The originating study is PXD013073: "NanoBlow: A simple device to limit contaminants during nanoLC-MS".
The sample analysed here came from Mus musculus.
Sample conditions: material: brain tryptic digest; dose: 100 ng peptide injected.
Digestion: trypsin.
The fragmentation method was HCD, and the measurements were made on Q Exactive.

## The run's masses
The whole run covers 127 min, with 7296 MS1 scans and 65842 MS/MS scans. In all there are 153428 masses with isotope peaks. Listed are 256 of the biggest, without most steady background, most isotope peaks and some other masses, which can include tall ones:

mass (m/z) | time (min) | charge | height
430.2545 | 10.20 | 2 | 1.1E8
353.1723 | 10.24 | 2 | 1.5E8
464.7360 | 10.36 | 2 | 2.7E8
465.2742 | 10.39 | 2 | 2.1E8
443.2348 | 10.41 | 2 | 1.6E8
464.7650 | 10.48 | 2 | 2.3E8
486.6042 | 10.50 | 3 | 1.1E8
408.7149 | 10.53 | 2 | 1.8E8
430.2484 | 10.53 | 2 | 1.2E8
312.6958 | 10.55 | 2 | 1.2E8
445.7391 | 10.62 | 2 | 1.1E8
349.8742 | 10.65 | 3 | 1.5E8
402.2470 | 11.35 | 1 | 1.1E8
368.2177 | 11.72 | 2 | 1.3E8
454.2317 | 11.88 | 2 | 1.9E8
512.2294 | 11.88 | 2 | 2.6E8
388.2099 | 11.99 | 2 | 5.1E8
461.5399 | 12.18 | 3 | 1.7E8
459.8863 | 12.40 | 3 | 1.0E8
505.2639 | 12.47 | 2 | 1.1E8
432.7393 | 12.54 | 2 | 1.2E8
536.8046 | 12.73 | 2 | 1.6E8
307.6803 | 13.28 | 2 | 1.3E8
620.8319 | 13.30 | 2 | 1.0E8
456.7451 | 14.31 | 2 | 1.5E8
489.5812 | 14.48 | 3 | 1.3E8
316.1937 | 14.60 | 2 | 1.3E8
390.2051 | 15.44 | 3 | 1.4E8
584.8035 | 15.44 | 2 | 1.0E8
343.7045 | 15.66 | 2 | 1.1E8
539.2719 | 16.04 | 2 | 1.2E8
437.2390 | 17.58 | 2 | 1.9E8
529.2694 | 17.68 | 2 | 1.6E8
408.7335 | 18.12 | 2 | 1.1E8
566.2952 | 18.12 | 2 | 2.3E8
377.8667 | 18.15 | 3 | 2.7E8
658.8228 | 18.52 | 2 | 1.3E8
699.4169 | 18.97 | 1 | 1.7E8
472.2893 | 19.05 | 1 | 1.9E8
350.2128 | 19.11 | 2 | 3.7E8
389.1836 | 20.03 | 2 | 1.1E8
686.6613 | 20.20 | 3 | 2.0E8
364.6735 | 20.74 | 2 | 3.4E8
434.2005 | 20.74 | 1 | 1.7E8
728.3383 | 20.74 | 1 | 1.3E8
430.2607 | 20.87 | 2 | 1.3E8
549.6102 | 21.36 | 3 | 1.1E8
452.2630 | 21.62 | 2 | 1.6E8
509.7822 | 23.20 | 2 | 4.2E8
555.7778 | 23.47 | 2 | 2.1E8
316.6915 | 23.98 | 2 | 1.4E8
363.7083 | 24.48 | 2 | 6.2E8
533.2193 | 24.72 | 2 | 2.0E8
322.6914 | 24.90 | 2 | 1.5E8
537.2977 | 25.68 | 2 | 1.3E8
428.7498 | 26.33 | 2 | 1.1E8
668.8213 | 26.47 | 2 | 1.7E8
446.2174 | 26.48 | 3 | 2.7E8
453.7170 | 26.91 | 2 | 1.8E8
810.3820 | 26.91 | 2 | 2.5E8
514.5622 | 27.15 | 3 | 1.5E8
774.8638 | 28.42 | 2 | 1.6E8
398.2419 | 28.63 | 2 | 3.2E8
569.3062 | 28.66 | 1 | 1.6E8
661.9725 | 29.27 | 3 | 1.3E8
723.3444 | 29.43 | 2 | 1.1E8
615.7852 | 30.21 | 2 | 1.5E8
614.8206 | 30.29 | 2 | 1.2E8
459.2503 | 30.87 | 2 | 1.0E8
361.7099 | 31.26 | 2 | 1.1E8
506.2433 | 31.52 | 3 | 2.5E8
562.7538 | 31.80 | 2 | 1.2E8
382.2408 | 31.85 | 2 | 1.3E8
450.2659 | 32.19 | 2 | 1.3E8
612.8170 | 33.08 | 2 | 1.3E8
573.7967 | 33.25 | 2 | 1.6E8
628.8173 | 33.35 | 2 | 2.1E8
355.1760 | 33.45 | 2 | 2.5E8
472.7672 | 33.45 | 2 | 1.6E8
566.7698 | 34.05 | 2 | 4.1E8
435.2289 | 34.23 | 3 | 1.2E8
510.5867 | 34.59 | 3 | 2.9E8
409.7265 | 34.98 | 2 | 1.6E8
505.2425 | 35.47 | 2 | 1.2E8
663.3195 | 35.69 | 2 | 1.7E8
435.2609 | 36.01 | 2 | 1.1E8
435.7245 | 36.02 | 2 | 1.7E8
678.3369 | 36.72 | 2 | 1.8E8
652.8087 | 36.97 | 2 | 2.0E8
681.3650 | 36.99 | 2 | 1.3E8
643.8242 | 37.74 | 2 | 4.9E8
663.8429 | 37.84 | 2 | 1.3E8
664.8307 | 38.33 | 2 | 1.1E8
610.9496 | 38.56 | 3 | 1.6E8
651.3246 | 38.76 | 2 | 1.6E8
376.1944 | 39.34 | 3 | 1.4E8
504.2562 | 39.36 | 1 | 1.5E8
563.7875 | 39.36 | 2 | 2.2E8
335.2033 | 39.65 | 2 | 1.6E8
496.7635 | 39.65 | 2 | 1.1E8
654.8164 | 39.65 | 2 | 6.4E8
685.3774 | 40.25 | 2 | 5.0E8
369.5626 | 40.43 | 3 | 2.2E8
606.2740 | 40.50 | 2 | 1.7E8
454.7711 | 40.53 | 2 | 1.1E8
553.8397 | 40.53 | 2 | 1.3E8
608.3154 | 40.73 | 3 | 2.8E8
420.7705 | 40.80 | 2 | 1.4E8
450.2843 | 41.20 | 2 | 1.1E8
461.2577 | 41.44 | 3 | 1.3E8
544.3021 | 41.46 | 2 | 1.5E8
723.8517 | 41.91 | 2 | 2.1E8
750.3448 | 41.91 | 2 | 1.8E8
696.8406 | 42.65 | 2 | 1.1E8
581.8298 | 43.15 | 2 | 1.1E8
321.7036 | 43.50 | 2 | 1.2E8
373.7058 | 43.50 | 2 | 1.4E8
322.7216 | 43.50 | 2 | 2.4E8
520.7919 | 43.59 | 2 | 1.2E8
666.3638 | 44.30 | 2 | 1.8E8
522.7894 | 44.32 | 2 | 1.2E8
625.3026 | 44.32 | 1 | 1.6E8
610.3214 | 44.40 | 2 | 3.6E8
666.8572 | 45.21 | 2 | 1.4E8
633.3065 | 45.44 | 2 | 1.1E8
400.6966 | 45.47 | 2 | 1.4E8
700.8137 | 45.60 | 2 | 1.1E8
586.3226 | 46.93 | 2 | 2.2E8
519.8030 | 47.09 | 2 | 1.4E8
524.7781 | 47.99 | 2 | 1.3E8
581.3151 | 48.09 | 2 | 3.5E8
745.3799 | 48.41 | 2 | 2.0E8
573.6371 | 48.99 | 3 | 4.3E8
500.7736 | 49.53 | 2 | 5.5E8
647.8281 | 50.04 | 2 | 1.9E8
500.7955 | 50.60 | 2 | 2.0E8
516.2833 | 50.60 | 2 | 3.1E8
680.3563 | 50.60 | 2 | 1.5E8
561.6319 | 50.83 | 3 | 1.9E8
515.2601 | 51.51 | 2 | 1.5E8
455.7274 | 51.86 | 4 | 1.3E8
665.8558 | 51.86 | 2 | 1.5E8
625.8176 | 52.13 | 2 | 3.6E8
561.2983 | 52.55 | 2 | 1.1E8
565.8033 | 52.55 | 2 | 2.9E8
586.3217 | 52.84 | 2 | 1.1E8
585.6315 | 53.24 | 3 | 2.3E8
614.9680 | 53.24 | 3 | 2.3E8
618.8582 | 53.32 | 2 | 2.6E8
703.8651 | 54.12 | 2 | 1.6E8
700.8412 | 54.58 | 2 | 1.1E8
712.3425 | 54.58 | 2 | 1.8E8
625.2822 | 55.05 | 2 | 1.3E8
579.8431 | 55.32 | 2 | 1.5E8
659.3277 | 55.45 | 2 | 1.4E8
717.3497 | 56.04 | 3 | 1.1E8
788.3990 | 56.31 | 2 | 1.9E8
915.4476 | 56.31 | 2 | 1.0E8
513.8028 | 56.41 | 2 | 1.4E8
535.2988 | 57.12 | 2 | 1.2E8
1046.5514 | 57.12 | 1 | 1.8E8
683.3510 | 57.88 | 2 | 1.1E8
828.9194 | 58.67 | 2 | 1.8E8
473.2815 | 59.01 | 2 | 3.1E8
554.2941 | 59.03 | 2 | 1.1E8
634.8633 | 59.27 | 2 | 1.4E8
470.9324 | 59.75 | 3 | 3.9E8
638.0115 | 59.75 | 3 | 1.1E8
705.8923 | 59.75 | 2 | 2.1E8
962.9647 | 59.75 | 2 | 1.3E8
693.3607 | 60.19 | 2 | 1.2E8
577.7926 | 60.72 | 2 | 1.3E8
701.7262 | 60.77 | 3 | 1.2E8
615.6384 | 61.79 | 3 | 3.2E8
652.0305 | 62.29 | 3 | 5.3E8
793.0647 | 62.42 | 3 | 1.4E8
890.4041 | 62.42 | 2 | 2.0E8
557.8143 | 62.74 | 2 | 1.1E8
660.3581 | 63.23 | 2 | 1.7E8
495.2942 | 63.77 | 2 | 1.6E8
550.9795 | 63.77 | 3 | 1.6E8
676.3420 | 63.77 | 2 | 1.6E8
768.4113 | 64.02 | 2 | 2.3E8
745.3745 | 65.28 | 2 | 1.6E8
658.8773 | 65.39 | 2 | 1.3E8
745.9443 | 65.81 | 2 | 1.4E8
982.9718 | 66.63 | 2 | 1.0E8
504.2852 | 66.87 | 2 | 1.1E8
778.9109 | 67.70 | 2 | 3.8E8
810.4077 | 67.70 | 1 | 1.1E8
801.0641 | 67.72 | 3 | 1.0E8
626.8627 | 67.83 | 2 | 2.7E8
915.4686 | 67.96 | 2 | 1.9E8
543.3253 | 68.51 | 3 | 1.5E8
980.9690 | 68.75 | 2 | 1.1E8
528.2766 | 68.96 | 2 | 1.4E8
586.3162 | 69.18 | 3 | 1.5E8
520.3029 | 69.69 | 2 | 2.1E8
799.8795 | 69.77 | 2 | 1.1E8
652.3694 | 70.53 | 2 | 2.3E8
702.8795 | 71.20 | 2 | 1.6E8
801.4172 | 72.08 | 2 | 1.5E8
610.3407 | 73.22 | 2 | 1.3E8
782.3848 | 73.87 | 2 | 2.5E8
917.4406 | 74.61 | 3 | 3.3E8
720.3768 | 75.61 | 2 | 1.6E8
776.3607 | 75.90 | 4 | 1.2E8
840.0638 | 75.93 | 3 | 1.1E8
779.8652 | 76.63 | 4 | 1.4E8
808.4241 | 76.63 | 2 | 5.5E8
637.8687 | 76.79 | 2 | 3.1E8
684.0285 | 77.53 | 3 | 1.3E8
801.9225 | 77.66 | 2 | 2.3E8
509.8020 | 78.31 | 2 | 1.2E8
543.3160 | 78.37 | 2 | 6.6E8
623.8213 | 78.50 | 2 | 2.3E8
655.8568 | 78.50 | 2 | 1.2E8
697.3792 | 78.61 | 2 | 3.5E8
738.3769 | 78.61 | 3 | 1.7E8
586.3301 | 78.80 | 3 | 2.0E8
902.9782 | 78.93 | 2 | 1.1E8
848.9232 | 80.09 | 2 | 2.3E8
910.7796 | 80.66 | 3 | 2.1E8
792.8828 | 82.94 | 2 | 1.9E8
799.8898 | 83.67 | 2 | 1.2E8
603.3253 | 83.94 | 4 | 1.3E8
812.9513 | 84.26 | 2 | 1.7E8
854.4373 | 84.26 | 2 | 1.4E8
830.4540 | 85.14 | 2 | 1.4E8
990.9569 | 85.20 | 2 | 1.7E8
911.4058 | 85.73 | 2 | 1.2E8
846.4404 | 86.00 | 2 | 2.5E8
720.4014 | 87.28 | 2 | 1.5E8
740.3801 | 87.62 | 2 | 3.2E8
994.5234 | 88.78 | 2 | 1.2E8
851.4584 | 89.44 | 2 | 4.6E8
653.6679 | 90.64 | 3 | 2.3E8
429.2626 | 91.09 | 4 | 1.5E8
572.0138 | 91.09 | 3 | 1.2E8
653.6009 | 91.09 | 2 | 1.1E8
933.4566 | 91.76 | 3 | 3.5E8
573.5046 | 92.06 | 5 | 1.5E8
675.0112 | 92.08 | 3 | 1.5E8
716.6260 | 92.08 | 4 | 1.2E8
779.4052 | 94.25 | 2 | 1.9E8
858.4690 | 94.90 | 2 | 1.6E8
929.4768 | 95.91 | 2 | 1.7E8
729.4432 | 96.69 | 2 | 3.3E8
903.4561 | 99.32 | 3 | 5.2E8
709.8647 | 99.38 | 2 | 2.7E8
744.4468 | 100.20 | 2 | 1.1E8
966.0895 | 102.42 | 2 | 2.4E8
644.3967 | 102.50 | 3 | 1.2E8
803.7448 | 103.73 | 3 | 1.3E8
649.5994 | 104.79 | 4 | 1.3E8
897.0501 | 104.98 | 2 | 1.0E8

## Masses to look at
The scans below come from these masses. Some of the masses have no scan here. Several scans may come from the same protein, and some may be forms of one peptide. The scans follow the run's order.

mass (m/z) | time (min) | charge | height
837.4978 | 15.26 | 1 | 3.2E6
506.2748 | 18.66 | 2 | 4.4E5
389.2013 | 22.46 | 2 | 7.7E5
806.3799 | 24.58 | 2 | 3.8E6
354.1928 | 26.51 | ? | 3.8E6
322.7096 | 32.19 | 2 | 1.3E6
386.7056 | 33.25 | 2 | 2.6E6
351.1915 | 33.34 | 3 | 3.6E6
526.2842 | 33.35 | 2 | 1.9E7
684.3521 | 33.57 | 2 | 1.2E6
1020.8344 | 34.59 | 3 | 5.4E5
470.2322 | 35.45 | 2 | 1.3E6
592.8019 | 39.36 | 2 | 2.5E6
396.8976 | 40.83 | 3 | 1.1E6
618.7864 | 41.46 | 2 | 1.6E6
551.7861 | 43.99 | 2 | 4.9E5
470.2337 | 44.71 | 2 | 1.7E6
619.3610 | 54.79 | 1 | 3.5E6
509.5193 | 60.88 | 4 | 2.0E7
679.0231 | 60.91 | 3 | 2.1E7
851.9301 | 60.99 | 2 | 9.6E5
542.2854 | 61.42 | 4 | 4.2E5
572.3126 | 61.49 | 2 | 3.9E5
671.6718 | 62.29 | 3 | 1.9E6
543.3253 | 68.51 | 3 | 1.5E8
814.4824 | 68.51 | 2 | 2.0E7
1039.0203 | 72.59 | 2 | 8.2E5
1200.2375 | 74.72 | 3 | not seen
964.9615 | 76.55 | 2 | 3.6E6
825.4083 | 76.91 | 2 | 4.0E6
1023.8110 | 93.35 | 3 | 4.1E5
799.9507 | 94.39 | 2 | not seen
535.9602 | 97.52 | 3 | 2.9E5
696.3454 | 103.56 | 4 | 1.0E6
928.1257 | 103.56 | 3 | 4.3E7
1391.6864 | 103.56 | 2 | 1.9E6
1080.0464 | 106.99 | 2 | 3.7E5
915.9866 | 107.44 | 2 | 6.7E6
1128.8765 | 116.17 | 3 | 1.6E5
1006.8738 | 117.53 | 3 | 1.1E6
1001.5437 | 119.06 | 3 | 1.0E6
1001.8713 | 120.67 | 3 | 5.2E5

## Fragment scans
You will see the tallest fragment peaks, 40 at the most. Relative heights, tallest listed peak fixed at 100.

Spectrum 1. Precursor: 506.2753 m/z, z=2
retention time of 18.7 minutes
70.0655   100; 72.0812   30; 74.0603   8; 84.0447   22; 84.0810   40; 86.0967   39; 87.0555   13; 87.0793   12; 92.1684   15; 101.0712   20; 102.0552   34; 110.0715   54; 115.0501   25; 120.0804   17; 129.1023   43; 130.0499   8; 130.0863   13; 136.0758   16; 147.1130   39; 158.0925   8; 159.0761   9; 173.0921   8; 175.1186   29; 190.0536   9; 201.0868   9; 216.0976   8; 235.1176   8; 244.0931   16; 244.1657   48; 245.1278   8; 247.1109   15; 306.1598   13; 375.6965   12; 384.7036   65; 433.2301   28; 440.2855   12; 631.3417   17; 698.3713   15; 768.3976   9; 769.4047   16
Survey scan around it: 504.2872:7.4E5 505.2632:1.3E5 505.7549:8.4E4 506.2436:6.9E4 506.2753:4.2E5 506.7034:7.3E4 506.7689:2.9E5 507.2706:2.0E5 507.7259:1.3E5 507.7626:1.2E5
Fragment assignments: no ion series assigned
Match: unidentified

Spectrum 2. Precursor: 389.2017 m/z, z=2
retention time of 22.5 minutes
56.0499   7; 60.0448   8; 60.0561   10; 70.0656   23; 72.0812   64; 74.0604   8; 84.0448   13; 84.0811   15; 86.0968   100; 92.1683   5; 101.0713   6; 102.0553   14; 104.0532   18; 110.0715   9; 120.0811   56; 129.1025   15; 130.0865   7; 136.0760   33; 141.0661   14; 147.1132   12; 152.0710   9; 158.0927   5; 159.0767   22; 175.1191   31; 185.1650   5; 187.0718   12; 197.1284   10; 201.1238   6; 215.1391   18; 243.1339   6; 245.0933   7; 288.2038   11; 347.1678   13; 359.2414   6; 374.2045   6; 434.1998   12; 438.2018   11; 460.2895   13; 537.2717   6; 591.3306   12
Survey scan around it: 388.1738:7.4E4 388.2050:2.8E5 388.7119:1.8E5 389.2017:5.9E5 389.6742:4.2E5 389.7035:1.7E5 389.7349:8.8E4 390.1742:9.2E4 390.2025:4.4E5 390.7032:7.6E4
Fragment assignments: 74.0604 is imm(T); 84.0448 is imm(E-H2O); 86.0968 is imm(L/I); 102.0553 is imm(E); 104.0532 is imm(M); 158.0927 is y1-NH3; 159.0767 is a2; 175.1191 is y1; 187.0718 is b2; 288.2038 is y2; 359.2414 is y3; 460.2895 is y4; 591.3306 is y5
Match: GEMTALR, 85%

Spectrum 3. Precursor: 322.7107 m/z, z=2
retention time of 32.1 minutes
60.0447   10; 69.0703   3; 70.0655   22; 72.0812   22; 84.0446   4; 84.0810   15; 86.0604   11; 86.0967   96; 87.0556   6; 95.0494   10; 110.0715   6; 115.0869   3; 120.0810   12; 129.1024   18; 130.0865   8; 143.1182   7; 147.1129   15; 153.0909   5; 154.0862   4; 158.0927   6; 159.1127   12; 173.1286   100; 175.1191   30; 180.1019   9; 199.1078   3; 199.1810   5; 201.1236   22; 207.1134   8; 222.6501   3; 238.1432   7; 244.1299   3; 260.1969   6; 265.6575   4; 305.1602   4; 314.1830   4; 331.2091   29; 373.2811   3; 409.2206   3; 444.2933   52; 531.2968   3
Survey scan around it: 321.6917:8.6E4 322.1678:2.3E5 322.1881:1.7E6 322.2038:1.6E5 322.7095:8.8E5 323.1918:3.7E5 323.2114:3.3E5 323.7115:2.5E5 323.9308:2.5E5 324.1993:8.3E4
Fragment assignments: no ion series assigned
Match: no peptide assigned

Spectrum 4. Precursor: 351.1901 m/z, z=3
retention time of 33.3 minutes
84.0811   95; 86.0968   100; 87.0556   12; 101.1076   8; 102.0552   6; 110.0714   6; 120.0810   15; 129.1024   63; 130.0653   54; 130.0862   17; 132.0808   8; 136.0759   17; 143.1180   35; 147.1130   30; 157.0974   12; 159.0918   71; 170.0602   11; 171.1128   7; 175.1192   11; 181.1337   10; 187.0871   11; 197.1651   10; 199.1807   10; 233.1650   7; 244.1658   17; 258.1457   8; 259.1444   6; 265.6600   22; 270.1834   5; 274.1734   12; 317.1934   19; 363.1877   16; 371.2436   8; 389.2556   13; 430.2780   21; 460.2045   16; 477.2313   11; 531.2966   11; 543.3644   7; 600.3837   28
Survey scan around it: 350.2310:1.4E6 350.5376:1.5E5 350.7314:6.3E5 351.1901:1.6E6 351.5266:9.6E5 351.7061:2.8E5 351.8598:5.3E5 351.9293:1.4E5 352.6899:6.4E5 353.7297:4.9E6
Fragment assignments: 84.0811 is imm(K-NH3); 86.0968 is imm(L/I); 87.0556 is imm(N); 101.1076 is a1; 102.0552 is imm(E); 120.0810 is imm(F); 129.1024 is y1-H2O; 130.0862 is y1-NH3; 147.1130 is y1; 159.0918 is imm(W); 258.1457 is y2-H2O; 259.1444 is b2-NH3; 363.1877 is y3; 371.2436 is b3-H2O; 389.2556 is b3; 460.2045 is y4-NH3; 477.2313 is y4
Match: KFIWNSEK, 99%
Further peaks fit a co-eluting peptide: VGLIAAR/2 at m/z 350.23, with 157.0974 is b2; 175.1192 is y1; 270.1834 is b3; 317.1934 is y3; 430.2780 is y4; 543.3644 is y5; 600.3837 is y6

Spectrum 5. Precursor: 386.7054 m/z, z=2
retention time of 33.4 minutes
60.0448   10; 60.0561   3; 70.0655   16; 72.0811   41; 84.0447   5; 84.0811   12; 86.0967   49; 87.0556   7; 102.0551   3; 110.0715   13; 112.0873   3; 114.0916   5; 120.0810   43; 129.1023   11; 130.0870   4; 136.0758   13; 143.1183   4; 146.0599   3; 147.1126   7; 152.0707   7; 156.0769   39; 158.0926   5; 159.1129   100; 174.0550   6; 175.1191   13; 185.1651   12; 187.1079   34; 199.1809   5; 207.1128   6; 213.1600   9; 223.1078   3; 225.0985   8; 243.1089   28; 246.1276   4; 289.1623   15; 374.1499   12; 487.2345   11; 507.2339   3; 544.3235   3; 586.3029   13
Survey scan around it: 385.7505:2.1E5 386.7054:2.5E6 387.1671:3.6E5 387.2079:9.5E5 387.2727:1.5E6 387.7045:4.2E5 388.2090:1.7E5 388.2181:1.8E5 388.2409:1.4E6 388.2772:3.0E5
Fragment assignments: 60.0448 is a1; 72.0811 is imm(V); 86.0967 is imm(L/I); 110.0715 is imm(H); 156.0769 is y1; 159.1129 is a2; 185.1651 is internal-VL-CO; 187.1079 is b2; 213.1600 is internal-VL; 225.0985 is y2-H2O; 243.1089 is y2; 374.1499 is y3; 487.2345 is y4; 586.3029 is y5
Match: SVVLMSH, 98%

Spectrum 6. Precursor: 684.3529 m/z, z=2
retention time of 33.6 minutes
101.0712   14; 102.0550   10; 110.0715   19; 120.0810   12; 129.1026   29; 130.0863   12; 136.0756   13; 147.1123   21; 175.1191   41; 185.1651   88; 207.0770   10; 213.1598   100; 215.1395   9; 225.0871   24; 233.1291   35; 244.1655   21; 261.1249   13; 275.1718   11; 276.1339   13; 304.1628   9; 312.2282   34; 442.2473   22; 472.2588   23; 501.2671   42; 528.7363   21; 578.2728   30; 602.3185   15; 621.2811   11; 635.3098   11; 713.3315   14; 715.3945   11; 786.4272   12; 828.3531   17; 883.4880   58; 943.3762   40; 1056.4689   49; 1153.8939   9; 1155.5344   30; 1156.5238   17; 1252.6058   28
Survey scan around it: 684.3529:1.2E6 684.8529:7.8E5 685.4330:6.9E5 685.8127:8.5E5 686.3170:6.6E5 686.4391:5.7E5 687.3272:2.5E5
Fragment assignments: 102.0550 is imm(E); 110.0715 is imm(H); 175.1191 is y1; 185.1651 is a2; 213.1598 is b2; 304.1628 is y2; 312.2282 is b3; 528.7363 is y8(2+); 578.2728 is y9(2+); 713.3315 is y5; 828.3531 is y6; 943.3762 is y7; 1056.4689 is y8; 1155.5344 is y9
Match: VLVLDDTNH(+57.02)ER, 70%

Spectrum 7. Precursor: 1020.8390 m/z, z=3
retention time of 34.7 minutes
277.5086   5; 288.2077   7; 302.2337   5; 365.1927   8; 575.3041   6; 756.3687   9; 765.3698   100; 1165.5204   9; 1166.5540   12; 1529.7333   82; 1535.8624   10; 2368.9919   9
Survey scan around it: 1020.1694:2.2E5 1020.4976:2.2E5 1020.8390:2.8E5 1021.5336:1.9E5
Fragment assignments: no ion series assigned
Match: not identified

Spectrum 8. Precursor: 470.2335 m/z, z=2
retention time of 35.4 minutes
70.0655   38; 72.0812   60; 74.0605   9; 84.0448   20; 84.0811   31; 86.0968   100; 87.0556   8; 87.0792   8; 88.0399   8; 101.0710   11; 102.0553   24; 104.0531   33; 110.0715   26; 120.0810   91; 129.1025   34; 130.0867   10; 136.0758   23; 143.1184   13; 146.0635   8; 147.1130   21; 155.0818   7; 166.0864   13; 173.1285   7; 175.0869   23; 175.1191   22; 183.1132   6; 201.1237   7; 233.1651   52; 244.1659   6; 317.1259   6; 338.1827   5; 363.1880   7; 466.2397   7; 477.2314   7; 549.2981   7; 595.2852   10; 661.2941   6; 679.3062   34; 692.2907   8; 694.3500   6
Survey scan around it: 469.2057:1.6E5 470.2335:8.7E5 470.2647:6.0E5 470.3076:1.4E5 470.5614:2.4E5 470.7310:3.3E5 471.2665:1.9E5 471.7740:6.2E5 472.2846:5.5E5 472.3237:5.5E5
Compared with scan 4, this peptide measures about 112.10 Da lighter. Recurring here: that scan's y1, y3 and y4.
Fragment assignments: 84.0448 is imm(E-H2O); 84.0811 is imm(K-NH3); 86.0968 is imm(L/I); 87.0556 is imm(N); 102.0553 is imm(E); 120.0810 is imm(F); 129.1025 is y1-H2O; 130.0867 is y1-NH3; 147.1130 is y1; 233.1651 is a2; 363.1880 is y3; 477.2314 is y4; 661.2941 is y5-H2O; 679.3062 is y5
Match: FIW(+15.99)NSEK, 75%

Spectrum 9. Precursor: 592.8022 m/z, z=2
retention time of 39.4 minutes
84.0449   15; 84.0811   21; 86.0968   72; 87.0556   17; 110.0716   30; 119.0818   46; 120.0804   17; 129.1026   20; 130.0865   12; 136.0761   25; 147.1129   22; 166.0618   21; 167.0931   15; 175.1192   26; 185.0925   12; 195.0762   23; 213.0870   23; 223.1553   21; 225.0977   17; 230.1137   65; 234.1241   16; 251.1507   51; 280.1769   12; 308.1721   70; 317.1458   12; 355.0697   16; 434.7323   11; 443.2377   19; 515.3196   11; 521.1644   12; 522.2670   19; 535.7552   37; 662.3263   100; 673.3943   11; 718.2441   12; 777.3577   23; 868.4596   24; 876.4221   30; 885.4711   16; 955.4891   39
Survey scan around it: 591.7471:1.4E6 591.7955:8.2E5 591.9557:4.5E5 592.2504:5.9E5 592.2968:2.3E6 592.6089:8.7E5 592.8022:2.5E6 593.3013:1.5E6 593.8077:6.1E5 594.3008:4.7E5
Fragment assignments: 84.0449 is imm(Q-NH3); 84.0811 is imm(K-NH3); 86.0968 is imm(L/I); 87.0556 is imm(N); 129.1026 is y1-H2O; 130.0865 is y1-NH3; 136.0761 is imm(Y); 147.1129 is y1; 213.0870 is b2-NH3; 230.1137 is b2; 317.1458 is b3; 434.7323 is y7(2+); 868.4596 is y7; 955.4891 is y8
Match: TQSPYNLAYK, 60%

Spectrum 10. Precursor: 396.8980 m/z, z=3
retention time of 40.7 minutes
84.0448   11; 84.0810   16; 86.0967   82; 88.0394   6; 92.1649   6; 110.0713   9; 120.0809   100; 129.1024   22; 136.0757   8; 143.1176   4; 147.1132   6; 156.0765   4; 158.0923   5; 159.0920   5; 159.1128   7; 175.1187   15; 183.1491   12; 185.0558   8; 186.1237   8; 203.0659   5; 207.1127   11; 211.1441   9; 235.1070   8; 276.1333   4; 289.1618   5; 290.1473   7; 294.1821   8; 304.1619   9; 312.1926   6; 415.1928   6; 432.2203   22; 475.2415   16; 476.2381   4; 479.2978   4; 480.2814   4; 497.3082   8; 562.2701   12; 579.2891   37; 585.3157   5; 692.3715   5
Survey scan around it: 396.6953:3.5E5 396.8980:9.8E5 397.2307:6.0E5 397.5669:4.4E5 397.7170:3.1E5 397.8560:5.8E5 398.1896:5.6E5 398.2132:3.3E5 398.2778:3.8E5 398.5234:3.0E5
Fragment assignments: 84.0448 is imm(E-H2O); 84.0810 is imm(K-NH3); 86.0967 is imm(L/I); 120.0809 is imm(F); 158.0923 is y1-NH3; 175.1187 is y1; 183.1491 is internal-PI-CO; 186.1237 is b2; 211.1441 is internal-PI; 276.1333 is internal-FQ; 290.1473 is y4(2+); 294.1821 is internal-PIT-H2O; 304.1619 is y2; 312.1926 is internal-PIT; 415.1928 is y3-NH3; 432.2203 is y3; 479.2978 is b5-H2O; 480.2814 is b5-NH3; 497.3082 is b5; 579.2891 is y4; 692.3715 is y5
Match: GKPITIFQER, 99%

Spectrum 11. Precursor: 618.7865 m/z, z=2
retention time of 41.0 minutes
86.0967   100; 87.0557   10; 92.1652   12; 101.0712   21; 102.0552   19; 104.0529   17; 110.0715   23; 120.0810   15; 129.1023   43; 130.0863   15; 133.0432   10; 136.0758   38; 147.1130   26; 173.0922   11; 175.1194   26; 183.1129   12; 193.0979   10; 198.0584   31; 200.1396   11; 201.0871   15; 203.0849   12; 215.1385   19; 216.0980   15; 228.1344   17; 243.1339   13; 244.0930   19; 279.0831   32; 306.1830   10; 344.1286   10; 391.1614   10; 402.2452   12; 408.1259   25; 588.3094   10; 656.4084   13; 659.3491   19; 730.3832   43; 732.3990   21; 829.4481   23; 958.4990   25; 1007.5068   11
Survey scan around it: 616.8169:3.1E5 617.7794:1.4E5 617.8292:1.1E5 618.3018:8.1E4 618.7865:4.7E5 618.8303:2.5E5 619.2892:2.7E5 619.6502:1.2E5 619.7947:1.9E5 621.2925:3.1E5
Fragment assignments: 101.0712 is imm(Q); 102.0552 is imm(E); 104.0529 is imm(M); 175.1194 is y1; 279.0831 is b2; 344.1286 is b3-CH4SO; 402.2452 is y3; 408.1259 is b3; 588.3094 is y5; 659.3491 is y6; 730.3832 is y7; 829.4481 is y8; 958.4990 is y9
Match: M(+15.99)MEVAAADVQR, 50% or MM(+15.99)EVAAADVQR, 40%

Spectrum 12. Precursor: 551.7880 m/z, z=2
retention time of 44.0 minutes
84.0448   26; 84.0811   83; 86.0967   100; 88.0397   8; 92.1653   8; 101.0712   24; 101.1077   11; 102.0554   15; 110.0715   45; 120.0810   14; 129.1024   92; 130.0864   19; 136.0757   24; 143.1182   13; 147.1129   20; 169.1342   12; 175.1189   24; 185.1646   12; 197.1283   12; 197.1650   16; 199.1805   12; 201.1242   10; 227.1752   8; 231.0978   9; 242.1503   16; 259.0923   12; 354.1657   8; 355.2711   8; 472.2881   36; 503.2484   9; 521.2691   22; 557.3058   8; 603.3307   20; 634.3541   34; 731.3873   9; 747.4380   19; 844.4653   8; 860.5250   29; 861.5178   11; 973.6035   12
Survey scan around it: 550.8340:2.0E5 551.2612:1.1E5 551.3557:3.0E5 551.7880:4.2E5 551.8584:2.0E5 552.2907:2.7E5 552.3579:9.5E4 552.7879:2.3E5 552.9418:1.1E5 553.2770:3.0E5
Fragment assignments: 84.0448 is imm(E-H2O); 86.0967 is imm(L/I); 101.0712 is imm(Q); 102.0554 is a1; 175.1189 is y1; 231.0978 is a2; 259.0923 is b2; 354.1657 is b3-H2O; 472.2881 is y4; 603.3307 is y5; 731.3873 is y6; 844.4653 is y7
Match: EELQMPVTR, 99%

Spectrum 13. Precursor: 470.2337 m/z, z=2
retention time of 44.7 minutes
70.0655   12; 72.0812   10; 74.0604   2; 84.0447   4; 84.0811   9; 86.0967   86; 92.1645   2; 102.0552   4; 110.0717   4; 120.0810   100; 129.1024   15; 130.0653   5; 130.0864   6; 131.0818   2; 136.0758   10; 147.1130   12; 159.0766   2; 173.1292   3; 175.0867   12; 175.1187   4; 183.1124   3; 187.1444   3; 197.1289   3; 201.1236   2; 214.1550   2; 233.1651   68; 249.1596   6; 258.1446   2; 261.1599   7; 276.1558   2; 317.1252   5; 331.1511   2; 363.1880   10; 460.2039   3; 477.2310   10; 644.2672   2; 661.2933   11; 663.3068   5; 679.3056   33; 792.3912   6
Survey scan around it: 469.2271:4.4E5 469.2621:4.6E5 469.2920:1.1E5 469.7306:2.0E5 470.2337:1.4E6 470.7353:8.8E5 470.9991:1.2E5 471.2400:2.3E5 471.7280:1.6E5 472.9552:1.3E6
Relative to scan 4, the neutral mass is about 112.10 Da lighter. Shared peaks include that scan's y1, y3 and y4.
Fragment assignments: 84.0447 is imm(E-H2O); 84.0811 is imm(K-NH3); 86.0967 is imm(L/I); 102.0552 is imm(E); 120.0810 is imm(F); 129.1024 is y1-H2O; 130.0864 is y1-NH3; 147.1130 is y1; 233.1651 is a2; 258.1446 is y2-H2O; 261.1599 is b2; 276.1558 is y2; 317.1252 is internal-W(+15.99)N; 331.1511 is y5-H2O(2+); 363.1880 is y3; 460.2039 is y4-NH3; 477.2310 is y4; 661.2933 is y5-H2O; 679.3056 is y5; 792.3912 is y6
Match: FIW(+15.99)NSEK, 90%

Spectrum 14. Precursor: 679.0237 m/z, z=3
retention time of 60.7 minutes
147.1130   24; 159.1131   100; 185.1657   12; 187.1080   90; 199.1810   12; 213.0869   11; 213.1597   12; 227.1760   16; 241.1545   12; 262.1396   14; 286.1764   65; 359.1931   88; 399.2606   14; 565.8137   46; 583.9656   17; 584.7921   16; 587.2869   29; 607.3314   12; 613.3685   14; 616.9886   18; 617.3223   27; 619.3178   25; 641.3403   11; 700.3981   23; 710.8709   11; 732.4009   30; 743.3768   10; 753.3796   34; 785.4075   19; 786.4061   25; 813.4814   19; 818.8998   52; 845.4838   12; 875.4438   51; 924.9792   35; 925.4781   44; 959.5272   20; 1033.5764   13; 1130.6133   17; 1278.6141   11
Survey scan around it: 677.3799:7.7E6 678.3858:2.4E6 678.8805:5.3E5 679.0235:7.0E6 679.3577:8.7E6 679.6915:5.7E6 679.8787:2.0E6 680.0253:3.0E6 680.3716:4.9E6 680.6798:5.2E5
Fragment assignments: 147.1130 is y1; 159.1131 is a2; 185.1657 is internal-VL-CO; 187.1080 is b2; 213.0869 is internal-PD; 213.1597 is internal-VL; 262.1396 is y2; 286.1764 is b3; 359.1931 is y3; 399.2606 is b4; 583.9656 is y16(3+); 584.7921 is y11(2+); 587.2869 is y5; 616.9886 is y17(3+); 617.3223 is y17(3+) iso1; 641.3403 is y12(2+); 743.3768 is y7; 753.3796 is y14(2+); 818.8998 is y15(2+); 875.4438 is y16(2+); 924.9792 is y17(2+); 925.4781 is y17(2+) iso1
Match: SVVLMSHLGRPDGVPMPDK, 99%

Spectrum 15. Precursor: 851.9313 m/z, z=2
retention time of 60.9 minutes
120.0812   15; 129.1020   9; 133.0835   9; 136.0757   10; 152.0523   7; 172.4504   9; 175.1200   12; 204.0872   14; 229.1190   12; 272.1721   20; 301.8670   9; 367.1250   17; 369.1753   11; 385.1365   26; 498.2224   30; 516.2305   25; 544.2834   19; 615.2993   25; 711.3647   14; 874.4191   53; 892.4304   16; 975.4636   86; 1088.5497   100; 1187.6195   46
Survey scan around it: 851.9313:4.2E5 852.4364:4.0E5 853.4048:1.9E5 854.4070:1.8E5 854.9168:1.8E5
Fragment assignments: 175.1200 is y1; 272.1721 is y2; 385.1365 is b4-H2O; 498.2224 is b5-H2O; 516.2305 is b5; 544.2834 is y5; 615.2993 is b6; 874.4191 is y8; 975.4636 is y9; 1088.5497 is y10; 1187.6195 is y11
Match: EGDTLVLTC(+57.02)AVTGNPR, 90%

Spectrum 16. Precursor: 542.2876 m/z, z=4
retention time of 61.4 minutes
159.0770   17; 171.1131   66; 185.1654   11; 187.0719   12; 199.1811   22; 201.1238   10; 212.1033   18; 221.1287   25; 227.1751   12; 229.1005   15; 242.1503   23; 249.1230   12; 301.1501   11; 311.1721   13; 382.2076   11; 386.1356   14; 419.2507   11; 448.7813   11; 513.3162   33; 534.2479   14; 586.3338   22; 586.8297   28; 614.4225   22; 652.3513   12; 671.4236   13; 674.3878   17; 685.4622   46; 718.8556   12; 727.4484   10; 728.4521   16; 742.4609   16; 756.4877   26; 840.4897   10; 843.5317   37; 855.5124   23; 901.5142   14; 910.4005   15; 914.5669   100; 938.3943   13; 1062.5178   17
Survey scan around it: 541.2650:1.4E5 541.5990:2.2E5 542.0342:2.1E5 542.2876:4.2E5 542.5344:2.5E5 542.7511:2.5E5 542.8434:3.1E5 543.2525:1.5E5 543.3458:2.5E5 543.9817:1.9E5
Fragment assignments: no ion series assigned
Match: none found

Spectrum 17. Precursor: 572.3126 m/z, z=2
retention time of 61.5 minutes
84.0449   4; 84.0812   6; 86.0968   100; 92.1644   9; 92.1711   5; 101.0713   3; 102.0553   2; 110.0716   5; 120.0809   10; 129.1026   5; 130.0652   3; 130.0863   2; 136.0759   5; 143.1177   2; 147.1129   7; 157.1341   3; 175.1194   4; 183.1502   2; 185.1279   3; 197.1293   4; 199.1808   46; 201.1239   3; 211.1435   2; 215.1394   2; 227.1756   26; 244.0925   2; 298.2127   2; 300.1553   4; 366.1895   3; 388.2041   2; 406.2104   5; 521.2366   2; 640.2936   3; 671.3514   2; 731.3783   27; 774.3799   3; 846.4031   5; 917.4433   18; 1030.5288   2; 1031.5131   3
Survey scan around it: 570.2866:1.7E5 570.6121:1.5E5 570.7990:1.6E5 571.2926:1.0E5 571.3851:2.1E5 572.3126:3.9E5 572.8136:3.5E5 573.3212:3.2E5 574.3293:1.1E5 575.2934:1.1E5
Fragment assignments: 84.0449 is imm(Q-NH3); 84.0812 is imm(K-NH3); 86.0968 is imm(L/I); 101.0713 is imm(Q); 129.1026 is y1-H2O; 130.0863 is y1-NH3; 147.1129 is y1; 157.1341 is internal-LA-CO; 183.1502 is internal-PL-CO; 185.1279 is internal-LA; 199.1808 is a2; 211.1435 is internal-PL; 227.1756 is b2; 244.0925 is internal-DQ; 298.2127 is b3; 300.1553 is internal-LAD; 366.1895 is y6(2+); 388.2041 is y3-H2O; 406.2104 is y3; 521.2366 is y4; 731.3783 is y6; 846.4031 is y7; 917.4433 is y8; 1030.5288 is y9
Match: ILADPLDQMK, 99%

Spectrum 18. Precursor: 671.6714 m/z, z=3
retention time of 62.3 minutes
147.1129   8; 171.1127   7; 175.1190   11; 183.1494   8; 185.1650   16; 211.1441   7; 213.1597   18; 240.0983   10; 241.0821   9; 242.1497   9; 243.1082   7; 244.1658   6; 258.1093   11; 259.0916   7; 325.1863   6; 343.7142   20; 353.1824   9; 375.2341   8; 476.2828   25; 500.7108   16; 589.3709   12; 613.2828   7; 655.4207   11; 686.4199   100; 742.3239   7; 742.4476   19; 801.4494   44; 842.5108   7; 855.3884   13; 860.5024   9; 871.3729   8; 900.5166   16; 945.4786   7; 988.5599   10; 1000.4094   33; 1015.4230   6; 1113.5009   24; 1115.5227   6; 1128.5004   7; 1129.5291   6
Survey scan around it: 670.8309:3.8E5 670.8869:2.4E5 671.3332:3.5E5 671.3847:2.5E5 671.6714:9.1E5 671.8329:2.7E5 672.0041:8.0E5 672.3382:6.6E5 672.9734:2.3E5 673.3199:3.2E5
Fragment assignments: 175.1190 is y1; 183.1494 is internal-PL-CO; 185.1650 is internal-LV-CO; 211.1441 is internal-PL; 213.1597 is internal-LV; 241.0821 is internal-EE-H2O; 259.0916 is internal-EE; 343.7142 is y6(2+); 375.2341 is y3; 476.2828 is y4; 500.7108 is b8(2+); 589.3709 is y5; 613.2828 is b5; 686.4199 is y6; 742.3239 is b6; 801.4494 is y7; 871.3729 is b7; 900.5166 is y8; 1000.4094 is b8; 1113.5009 is b9
Match: PKEEEEEELVDPLTTVR, 99%

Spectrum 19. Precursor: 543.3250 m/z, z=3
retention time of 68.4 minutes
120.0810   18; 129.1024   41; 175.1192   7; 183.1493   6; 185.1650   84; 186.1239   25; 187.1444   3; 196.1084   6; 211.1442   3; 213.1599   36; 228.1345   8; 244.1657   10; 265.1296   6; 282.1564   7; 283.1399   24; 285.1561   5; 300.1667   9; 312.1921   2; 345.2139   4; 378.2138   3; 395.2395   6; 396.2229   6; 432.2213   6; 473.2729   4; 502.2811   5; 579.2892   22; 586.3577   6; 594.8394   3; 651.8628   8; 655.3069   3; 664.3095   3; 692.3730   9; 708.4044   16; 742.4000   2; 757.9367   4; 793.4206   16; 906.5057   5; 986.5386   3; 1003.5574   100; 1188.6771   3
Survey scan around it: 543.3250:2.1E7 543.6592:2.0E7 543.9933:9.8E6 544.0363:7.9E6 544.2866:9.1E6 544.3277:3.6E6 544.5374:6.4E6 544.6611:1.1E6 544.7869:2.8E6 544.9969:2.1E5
Compared with scan 10, this peptide measures about 439.28 Da heavier. Shared peaks include that scan's y1, y3, y4 and y5.
Fragment assignments: 120.0810 is imm(F); 175.1192 is y1; 183.1493 is internal-PI-CO; 185.1650 is a2; 186.1239 is internal-GK; 211.1442 is internal-PI; 213.1599 is b2; 228.1345 is internal-IN; 285.1561 is internal-ING; 300.1667 is internal-NGK; 312.1921 is internal-PIT; 432.2213 is y3; 502.2811 is y8(2+); 579.2892 is y4; 594.8394 is y10(2+); 651.8628 is y11(2+); 692.3730 is y5; 708.4044 is y12(2+); 757.9367 is y13(2+); 793.4206 is y6; 906.5057 is y7; 986.5386 is y8-NH3; 1003.5574 is y8; 1188.6771 is y10
Match: LVINGKPITIFQER, 99%

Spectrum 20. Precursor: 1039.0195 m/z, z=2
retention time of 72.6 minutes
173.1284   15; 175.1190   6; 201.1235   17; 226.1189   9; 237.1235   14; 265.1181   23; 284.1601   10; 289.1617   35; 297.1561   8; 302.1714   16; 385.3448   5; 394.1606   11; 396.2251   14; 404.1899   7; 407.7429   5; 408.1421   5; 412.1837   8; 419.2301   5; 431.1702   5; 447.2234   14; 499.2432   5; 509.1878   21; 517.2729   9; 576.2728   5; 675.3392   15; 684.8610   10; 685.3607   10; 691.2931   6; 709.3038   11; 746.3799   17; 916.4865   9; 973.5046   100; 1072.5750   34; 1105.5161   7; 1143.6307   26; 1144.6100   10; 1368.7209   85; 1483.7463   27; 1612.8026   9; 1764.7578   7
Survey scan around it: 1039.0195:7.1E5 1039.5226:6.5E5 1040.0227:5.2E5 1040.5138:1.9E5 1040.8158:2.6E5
Fragment assignments: 173.1284 is a2; 175.1190 is y1; 201.1235 is b2; 226.1189 is internal-PQ; 237.1235 is internal-TY-CO; 265.1181 is internal-TY; 284.1601 is b3-H2O; 289.1617 is y2; 297.1561 is internal-PQA; 302.1714 is b3; 394.1606 is internal-TYE; 396.2251 is internal-PQAV; 404.1899 is y3; 408.1421 is internal-YED; 412.1837 is internal-DPQA; 447.2234 is b4-H2O; 509.1878 is internal-TYED; 517.2729 is y4; 576.2728 is b5-H2O; 675.3392 is y6; 684.8610 is y14(2+); 685.3607 is y14(2+) iso1; 691.2931 is b6-H2O; 709.3038 is b6; 746.3799 is y7; 916.4865 is y9; 973.5046 is y10; 1072.5750 is y11; 1368.7209 is y14; 1483.7463 is y15; 1612.8026 is y16
Match: TVTYEDPQAVGGLASALDNR, 99%

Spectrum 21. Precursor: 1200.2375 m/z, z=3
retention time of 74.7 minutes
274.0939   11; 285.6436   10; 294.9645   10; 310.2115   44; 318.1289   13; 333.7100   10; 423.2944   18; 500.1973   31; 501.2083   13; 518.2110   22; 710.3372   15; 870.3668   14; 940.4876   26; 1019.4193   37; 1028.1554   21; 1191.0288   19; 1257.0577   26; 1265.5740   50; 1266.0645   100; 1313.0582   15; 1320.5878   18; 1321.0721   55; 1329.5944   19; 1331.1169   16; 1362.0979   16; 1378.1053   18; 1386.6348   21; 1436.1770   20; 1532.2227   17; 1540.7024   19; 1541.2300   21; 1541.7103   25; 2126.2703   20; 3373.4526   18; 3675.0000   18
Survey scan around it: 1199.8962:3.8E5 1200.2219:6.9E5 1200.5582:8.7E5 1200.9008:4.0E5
Fragment assignments: 310.2115 is internal-PIV; 318.1289 is internal-TDT; 500.1973 is b5-H2O; 518.2110 is b5; 710.3372 is b7-H2O; 940.4876 is b9; 1257.0577 is y24-H2O(2+); 1266.0645 is y24(2+); 1321.0721 is y25-H2O(2+); 1378.1053 is y26-NH3(2+); 1386.6348 is y26(2+); 1436.1770 is y27(2+); 1532.2227 is b29(2+); 1541.2300 is y29(2+)
Match: EATDTPIVIQPASATETTQLTADSHPSYHTDGFN(-17.03), 20% or EATDTPIVIQPASATETTQ(-17.03)LTADSHPSYHTDGFN, 10%

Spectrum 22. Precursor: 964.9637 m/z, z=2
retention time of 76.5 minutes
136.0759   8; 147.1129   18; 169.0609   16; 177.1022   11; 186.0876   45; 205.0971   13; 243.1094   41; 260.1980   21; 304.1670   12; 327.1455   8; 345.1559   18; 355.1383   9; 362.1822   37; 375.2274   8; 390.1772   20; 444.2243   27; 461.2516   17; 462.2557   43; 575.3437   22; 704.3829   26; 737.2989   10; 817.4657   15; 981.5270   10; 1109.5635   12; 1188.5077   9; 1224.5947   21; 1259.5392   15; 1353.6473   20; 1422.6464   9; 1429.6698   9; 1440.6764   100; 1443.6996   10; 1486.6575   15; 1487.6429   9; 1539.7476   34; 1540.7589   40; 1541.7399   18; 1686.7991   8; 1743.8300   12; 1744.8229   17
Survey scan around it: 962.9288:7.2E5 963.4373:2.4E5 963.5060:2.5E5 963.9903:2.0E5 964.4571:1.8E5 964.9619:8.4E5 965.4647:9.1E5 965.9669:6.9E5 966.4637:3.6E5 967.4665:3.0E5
Fragment assignments: 136.0759 is imm(Y); 147.1129 is y1; 169.0609 is b2-NH3; 177.1022 is internal-GF-CO; 186.0876 is b2; 205.0971 is internal-GF; 243.1094 is b3; 260.1980 is y2; 304.1670 is internal-GFV; 362.1822 is a4; 375.2274 is y3; 390.1772 is b4; 462.2557 is y4; 575.3437 is y5; 704.3829 is y6; 817.4657 is y7; 1109.5635 is y9; 1224.5947 is y10; 1353.6473 is y11; 1440.6764 is y12; 1539.7476 is y13; 1540.7589 is y13 iso1; 1686.7991 is y14; 1743.8300 is y15; 1744.8229 is y15 iso1
Match: GQGFVSEDEYLEISDIK, 99%

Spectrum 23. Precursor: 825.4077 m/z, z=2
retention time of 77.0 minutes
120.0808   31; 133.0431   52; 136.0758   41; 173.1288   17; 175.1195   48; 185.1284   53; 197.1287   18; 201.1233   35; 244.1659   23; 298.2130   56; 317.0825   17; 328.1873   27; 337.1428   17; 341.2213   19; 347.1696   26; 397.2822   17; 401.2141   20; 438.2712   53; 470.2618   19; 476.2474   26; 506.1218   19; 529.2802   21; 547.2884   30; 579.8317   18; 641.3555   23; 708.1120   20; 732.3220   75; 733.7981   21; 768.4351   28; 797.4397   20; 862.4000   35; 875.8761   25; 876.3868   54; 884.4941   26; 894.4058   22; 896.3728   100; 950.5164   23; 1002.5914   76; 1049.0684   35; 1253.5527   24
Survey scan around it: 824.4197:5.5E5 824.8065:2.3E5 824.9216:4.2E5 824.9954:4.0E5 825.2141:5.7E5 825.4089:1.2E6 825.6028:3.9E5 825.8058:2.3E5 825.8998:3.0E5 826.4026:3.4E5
Fragment assignments: no ion series assigned
Match: not identified

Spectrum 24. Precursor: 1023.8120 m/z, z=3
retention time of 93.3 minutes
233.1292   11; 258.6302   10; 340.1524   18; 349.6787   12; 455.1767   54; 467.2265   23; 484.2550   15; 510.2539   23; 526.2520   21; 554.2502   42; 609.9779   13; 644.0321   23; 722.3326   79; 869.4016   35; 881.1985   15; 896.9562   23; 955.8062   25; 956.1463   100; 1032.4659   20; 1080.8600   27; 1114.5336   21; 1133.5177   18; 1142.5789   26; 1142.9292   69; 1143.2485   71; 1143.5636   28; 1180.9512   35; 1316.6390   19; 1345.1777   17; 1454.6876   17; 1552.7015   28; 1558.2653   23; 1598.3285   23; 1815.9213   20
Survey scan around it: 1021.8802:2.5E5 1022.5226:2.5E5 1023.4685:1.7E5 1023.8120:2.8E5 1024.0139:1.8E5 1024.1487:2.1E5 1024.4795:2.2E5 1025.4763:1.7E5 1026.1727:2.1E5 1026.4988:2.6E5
Fragment assignments: 467.2265 is b5-NH3; 484.2550 is b5; 510.2539 is y4; 722.3326 is y6; 869.4016 is y7; 1032.4659 is y8; 1133.5177 is y9; 1316.6390 is b12
Match: QGANIVSLPEC(+57.02)FNSPYGTTYFPDYAEK at M+1, 80% or QGANIVSLPEC(+57.02)FN(+0.98)SPYGTTYFPDYAEK, 5%

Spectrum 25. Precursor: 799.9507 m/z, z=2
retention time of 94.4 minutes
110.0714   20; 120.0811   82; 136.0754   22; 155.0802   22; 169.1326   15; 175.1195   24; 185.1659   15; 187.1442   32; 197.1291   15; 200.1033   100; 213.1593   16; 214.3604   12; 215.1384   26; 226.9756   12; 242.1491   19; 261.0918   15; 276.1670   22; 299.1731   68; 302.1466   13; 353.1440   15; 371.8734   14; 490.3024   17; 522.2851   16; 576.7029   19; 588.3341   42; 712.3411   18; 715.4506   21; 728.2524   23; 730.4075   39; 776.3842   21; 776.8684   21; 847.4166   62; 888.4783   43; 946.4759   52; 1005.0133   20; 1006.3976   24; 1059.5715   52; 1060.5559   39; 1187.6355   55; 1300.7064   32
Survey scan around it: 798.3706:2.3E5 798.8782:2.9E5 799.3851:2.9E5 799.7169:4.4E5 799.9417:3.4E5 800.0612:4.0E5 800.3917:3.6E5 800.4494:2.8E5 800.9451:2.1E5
Fragment assignments: 175.1195 is y1; 185.1659 is internal-VL-CO; 200.1033 is b2; 213.1593 is internal-VL; 242.1491 is internal-LQ; 276.1670 is y2; 299.1731 is b3; 776.3842 is y6; 847.4166 is y7; 946.4759 is y8; 1059.5715 is y9; 1187.6355 is y10; 1300.7064 is y11
Match: AQVLQLVAELEETR, 99%

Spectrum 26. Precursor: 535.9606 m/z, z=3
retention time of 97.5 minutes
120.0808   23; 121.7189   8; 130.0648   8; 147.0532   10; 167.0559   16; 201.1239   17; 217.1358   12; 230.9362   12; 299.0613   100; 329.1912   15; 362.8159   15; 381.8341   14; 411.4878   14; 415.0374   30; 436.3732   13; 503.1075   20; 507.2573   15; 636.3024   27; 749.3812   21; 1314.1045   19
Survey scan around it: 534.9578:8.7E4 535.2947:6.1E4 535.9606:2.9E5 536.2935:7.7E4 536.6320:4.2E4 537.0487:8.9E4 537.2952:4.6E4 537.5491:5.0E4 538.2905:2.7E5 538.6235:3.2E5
Fragment assignments: 201.1239 is a2; 507.2573 is y4; 636.3024 is y5; 749.3812 is y6
Match: EVMLALTVLETC(+57.02)VK, 60%

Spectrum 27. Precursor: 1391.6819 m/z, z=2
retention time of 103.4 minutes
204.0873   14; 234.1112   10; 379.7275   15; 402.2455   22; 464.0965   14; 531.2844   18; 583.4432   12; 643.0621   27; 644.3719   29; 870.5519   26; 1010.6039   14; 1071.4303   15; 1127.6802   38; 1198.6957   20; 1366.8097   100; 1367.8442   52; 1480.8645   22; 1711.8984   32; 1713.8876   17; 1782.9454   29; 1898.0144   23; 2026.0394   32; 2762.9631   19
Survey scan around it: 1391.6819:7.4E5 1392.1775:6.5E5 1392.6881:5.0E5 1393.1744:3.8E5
Fragment assignments: 402.2455 is y3; 531.2844 is y4; 644.3719 is y5; 870.5519 is y7; 1071.4303 is b10; 1127.6802 is y10; 1198.6957 is y11; 1366.8097 is y13; 1480.8645 is y14; 1711.8984 is y16; 1782.9454 is y17; 2026.0394 is y19
Match: DC(+57.02)VGPEVENAC(+57.02)ANPAAGTVILLENLR, 90%

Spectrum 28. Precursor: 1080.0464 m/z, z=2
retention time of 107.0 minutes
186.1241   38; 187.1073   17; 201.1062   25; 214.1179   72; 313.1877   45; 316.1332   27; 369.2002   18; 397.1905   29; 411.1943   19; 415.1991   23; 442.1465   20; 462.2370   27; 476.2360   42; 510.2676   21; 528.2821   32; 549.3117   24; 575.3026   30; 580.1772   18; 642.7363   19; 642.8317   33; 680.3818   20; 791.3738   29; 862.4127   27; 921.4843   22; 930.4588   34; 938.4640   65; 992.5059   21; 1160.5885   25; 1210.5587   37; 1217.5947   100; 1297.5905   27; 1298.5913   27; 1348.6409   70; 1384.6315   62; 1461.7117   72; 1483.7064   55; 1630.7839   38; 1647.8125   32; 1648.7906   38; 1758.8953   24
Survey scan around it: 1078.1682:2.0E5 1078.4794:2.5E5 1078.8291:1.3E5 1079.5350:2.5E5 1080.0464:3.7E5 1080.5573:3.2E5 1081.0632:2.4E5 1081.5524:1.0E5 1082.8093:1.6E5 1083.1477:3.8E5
Fragment assignments: 316.1332 is internal-PMS; 415.1991 is internal-PMSV; 476.2360 is y4; 528.2821 is internal-PMSVL; 575.3026 is y5; 680.3818 is b7-H2O; 791.3738 is y7; 862.4127 is y8; 938.4640 is y18(2+); 1160.5885 is y11; 1217.5947 is y12; 1348.6409 is y13; 1461.7117 is y14; 1630.7839 is y16-NH3; 1647.8125 is y16
Match: LGIPMSVLMGANIASEVAEEK, 90%

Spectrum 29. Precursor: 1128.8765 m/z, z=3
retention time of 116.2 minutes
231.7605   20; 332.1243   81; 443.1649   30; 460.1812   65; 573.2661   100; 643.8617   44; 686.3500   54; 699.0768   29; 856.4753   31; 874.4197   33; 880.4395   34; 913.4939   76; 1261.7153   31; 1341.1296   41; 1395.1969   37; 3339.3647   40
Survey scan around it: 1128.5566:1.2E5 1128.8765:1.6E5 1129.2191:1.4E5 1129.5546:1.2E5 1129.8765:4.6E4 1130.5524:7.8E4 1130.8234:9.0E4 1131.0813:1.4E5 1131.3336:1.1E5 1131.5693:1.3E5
Fragment assignments: 460.1812 is b4; 573.2661 is b5; 686.3500 is b6; 1341.1296 is y23-NH3(2+)
Match: IEGC(+57.02)IIGFDEYMN(+0.98)LVLDDAEEIHSKTKSR at M+1, 40% or IEGC(+57.02)IIGFDEYMNLVLDDAEEIHSKTKSR at M+2, 20%

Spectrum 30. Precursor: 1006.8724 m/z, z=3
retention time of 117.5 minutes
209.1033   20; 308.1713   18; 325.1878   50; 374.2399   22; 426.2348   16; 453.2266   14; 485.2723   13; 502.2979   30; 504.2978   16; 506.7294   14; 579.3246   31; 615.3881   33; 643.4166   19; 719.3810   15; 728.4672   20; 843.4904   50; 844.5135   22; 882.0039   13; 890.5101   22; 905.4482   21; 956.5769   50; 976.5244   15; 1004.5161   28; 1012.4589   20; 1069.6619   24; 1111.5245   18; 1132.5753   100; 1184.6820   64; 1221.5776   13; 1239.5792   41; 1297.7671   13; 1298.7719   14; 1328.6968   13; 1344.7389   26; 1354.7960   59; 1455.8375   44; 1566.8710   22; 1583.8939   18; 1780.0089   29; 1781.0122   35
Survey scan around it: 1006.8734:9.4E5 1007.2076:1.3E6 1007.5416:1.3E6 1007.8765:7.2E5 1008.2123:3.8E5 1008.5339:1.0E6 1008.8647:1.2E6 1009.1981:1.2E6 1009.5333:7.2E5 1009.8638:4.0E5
Fragment assignments: no ion series assigned
Match: unassigned

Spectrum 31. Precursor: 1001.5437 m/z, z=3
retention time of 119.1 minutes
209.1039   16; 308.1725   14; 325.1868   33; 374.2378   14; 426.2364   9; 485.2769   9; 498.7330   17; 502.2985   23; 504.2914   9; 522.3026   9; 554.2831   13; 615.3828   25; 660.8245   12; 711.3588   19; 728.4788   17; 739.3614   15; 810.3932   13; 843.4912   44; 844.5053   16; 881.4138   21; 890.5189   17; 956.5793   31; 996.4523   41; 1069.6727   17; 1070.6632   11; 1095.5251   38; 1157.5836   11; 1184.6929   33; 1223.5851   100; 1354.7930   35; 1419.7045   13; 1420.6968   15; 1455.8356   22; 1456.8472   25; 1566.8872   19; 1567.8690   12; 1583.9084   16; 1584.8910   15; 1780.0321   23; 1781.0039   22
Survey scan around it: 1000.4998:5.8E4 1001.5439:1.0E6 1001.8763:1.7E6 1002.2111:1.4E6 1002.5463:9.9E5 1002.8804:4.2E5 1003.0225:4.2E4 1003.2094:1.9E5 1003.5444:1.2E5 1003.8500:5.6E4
Fragment assignments: 209.1039 is b2; 308.1725 is b3; 325.1868 is internal-VQP; 374.2378 is y3; 426.2364 is internal-PVQT; 485.2769 is y4-NH3; 498.7330 is b10(2+); 502.2985 is y4; 504.2914 is b5-H2O; 522.3026 is b5; 615.3828 is y5; 660.8245 is b13(2+); 711.3588 is a7; 728.4788 is y6; 739.3614 is b7; 810.3932 is b8; 843.4912 is y7; 890.5189 is y16(2+); 956.5793 is y8; 996.4523 is b10; 1069.6727 is y9; 1095.5251 is b11; 1184.6929 is y10; 1223.5851 is b12; 1354.7930 is y12; 1419.7045 is b14; 1420.6968 is b14 iso1; 1455.8356 is y13; 1456.8472 is y13 iso1; 1566.8872 is y14-NH3; 1583.9084 is y14; 1780.0321 is y16
Match: AHVTLGC(+57.02)AADVQPVQTGLDLLDILQQVK, 99%

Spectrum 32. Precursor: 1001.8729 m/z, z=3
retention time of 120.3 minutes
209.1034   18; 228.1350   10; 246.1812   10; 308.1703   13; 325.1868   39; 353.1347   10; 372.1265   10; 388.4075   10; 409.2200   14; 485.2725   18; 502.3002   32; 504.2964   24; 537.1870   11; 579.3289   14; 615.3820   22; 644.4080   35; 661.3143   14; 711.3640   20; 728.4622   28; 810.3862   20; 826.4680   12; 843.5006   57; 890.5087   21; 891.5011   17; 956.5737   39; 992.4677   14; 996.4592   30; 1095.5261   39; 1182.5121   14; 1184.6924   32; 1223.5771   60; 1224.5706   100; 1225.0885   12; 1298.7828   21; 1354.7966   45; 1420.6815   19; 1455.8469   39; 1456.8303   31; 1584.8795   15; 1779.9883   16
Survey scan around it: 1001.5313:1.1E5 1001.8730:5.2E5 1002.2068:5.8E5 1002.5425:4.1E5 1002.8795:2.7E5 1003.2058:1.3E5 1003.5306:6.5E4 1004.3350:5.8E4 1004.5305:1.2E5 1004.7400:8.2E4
Relative to scan 31, the neutral mass is about 0.99 Da heavier. Shared peaks include scan 31's y5, y6, y7, y8, y10, y12, y13 and y16(2+). Moved by the same mass, divided by the ion's charge: that scan's b12 to 1224.5706, b13(2+) to 661.3143, b14 to 1420.6815.
Fragment assignments: 209.1034 is b2; 228.1350 is internal-VQ; 246.1812 is y2; 308.1703 is b3; 325.1868 is internal-PVQ; 409.2200 is b4; 485.2725 is y4-NH3; 502.3002 is y4; 504.2964 is b5-H2O; 579.3289 is b6; 615.3820 is y5; 661.3143 is b13(2+); 728.4622 is y6; 810.3862 is b8; 826.4680 is y7-NH3; 843.5006 is y7; 890.5087 is y16(2+); 956.5737 is y8; 996.4592 is b10; 1095.5261 is b11; 1184.6924 is y10; 1224.5706 is b12; 1354.7966 is y12; 1420.6815 is b14; 1455.8469 is y13
Match: AHVTLGC(+57.02)AADVQ(+0.98)PVQTGLDLLDILQQVK, 90% or AHVTLGC(+57.02)AADVQPVQTGLDLLDILQQVK at M+1, 5%

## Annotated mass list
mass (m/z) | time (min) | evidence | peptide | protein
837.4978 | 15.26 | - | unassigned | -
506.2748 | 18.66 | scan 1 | unassigned | -
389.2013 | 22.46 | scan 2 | GEMTALR | Dync1h1
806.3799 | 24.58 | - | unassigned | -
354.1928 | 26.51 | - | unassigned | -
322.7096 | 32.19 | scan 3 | unassigned | -
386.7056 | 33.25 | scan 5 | SVVLMSH | Pgk1 (or a close relative)
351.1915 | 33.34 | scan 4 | KFIWNSEK | Atp1b1
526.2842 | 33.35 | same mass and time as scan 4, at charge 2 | KFIWNSEK | Atp1b1
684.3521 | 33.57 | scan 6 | VLVLDDTNH(+57.02)ER (uncertain) | Cnp, if the peptide is right
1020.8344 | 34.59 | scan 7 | unassigned | -
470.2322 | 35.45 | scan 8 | FIW(+15.99)NSEK (uncertain) | Atp1b1, if the peptide is right
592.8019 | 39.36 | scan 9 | TQSPYNLAYK (uncertain) | Atp6ap2, if the peptide is right
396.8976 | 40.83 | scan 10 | GKPITIFQER | Gapdh
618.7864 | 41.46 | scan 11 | M(+15.99)MEVAAADVQR (site uncertain) | Cndp2
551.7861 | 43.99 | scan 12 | EELQMPVTR | Katnal1
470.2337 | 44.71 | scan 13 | FIW(+15.99)NSEK | Atp1b1
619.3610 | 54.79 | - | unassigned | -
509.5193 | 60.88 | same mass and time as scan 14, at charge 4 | SVVLMSHLGRPDGVPMPDK | Pgk1
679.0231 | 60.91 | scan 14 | SVVLMSHLGRPDGVPMPDK | Pgk1
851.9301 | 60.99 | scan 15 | EGDTLVLTC(+57.02)AVTGNPR | Cadm4
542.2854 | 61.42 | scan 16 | unassigned | -
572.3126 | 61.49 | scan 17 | ILADPLDQMK | Rtn1
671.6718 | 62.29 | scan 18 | PKEEEEEELVDPLTTVR | Uqcrh
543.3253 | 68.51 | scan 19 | LVINGKPITIFQER | Gapdh
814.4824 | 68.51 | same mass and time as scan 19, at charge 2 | LVINGKPITIFQER | Gapdh
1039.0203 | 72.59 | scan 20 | TVTYEDPQAVGGLASALDNR | Tom1l2
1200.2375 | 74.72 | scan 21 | EATDTPIVIQPASATETTQLTADSHPSYHTDGFN(-17.03) (only a guess) | Dnajc5, if the peptide is right
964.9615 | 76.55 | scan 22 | GQGFVSEDEYLEISDIK | Opcml
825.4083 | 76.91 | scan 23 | unassigned | -
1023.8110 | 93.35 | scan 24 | QGANIVSLPEC(+57.02)FNSPYGTTYFPDYAEK at M+1 (uncertain) | Nit2
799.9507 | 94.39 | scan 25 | AQVLQLVAELEETR | Ccdc136
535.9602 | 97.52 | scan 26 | EVMLALTVLETC(+57.02)VK (uncertain) | Tom1l2 (or a close relative), if the peptide is right
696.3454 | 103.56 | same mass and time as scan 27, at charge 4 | DC(+57.02)VGPEVENAC(+57.02)ANPAAGTVILLENLR | Pgk1
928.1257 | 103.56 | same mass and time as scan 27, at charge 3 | DC(+57.02)VGPEVENAC(+57.02)ANPAAGTVILLENLR | Pgk1
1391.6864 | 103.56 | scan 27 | DC(+57.02)VGPEVENAC(+57.02)ANPAAGTVILLENLR | Pgk1
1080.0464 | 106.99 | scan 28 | LGIPMSVLMGANIASEVAEEK | Gpd1
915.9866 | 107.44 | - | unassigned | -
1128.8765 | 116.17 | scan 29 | IEGC(+57.02)IIGFDEYMN(+0.98)LVLDDAEEIHSKTKSR at M+1 (only a guess) | Snrpe, if the peptide is right
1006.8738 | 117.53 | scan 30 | unassigned | -
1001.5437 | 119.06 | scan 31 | AHVTLGC(+57.02)AADVQPVQTGLDLLDILQQVK | Cnp
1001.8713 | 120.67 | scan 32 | AHVTLGC(+57.02)AADVQ(+0.98)PVQTGLDLLDILQQVK | Cnp

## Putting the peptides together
- Scans 4 and 13: 2 peptides of Sodium/potassium-transporting ATPase subunit beta-1 (Atp1b1, P14094). These scans cover residues 14-21 of its 304 residues. Scan 8 may belong here too.
- Scans 5, 14 and 27: 3 peptides of Phosphoglycerate kinase 1 (Pgk1, P09411). These scans cover residues 57-75 and 98-123 of its 417 residues. 1 of the peptides could also come from a close relative.
- Scans 10 and 19: 2 peptides of Glyceraldehyde-3-phosphate dehydrogenase (Gapdh, P16858). These scans cover residues 65-78 of its 333 residues.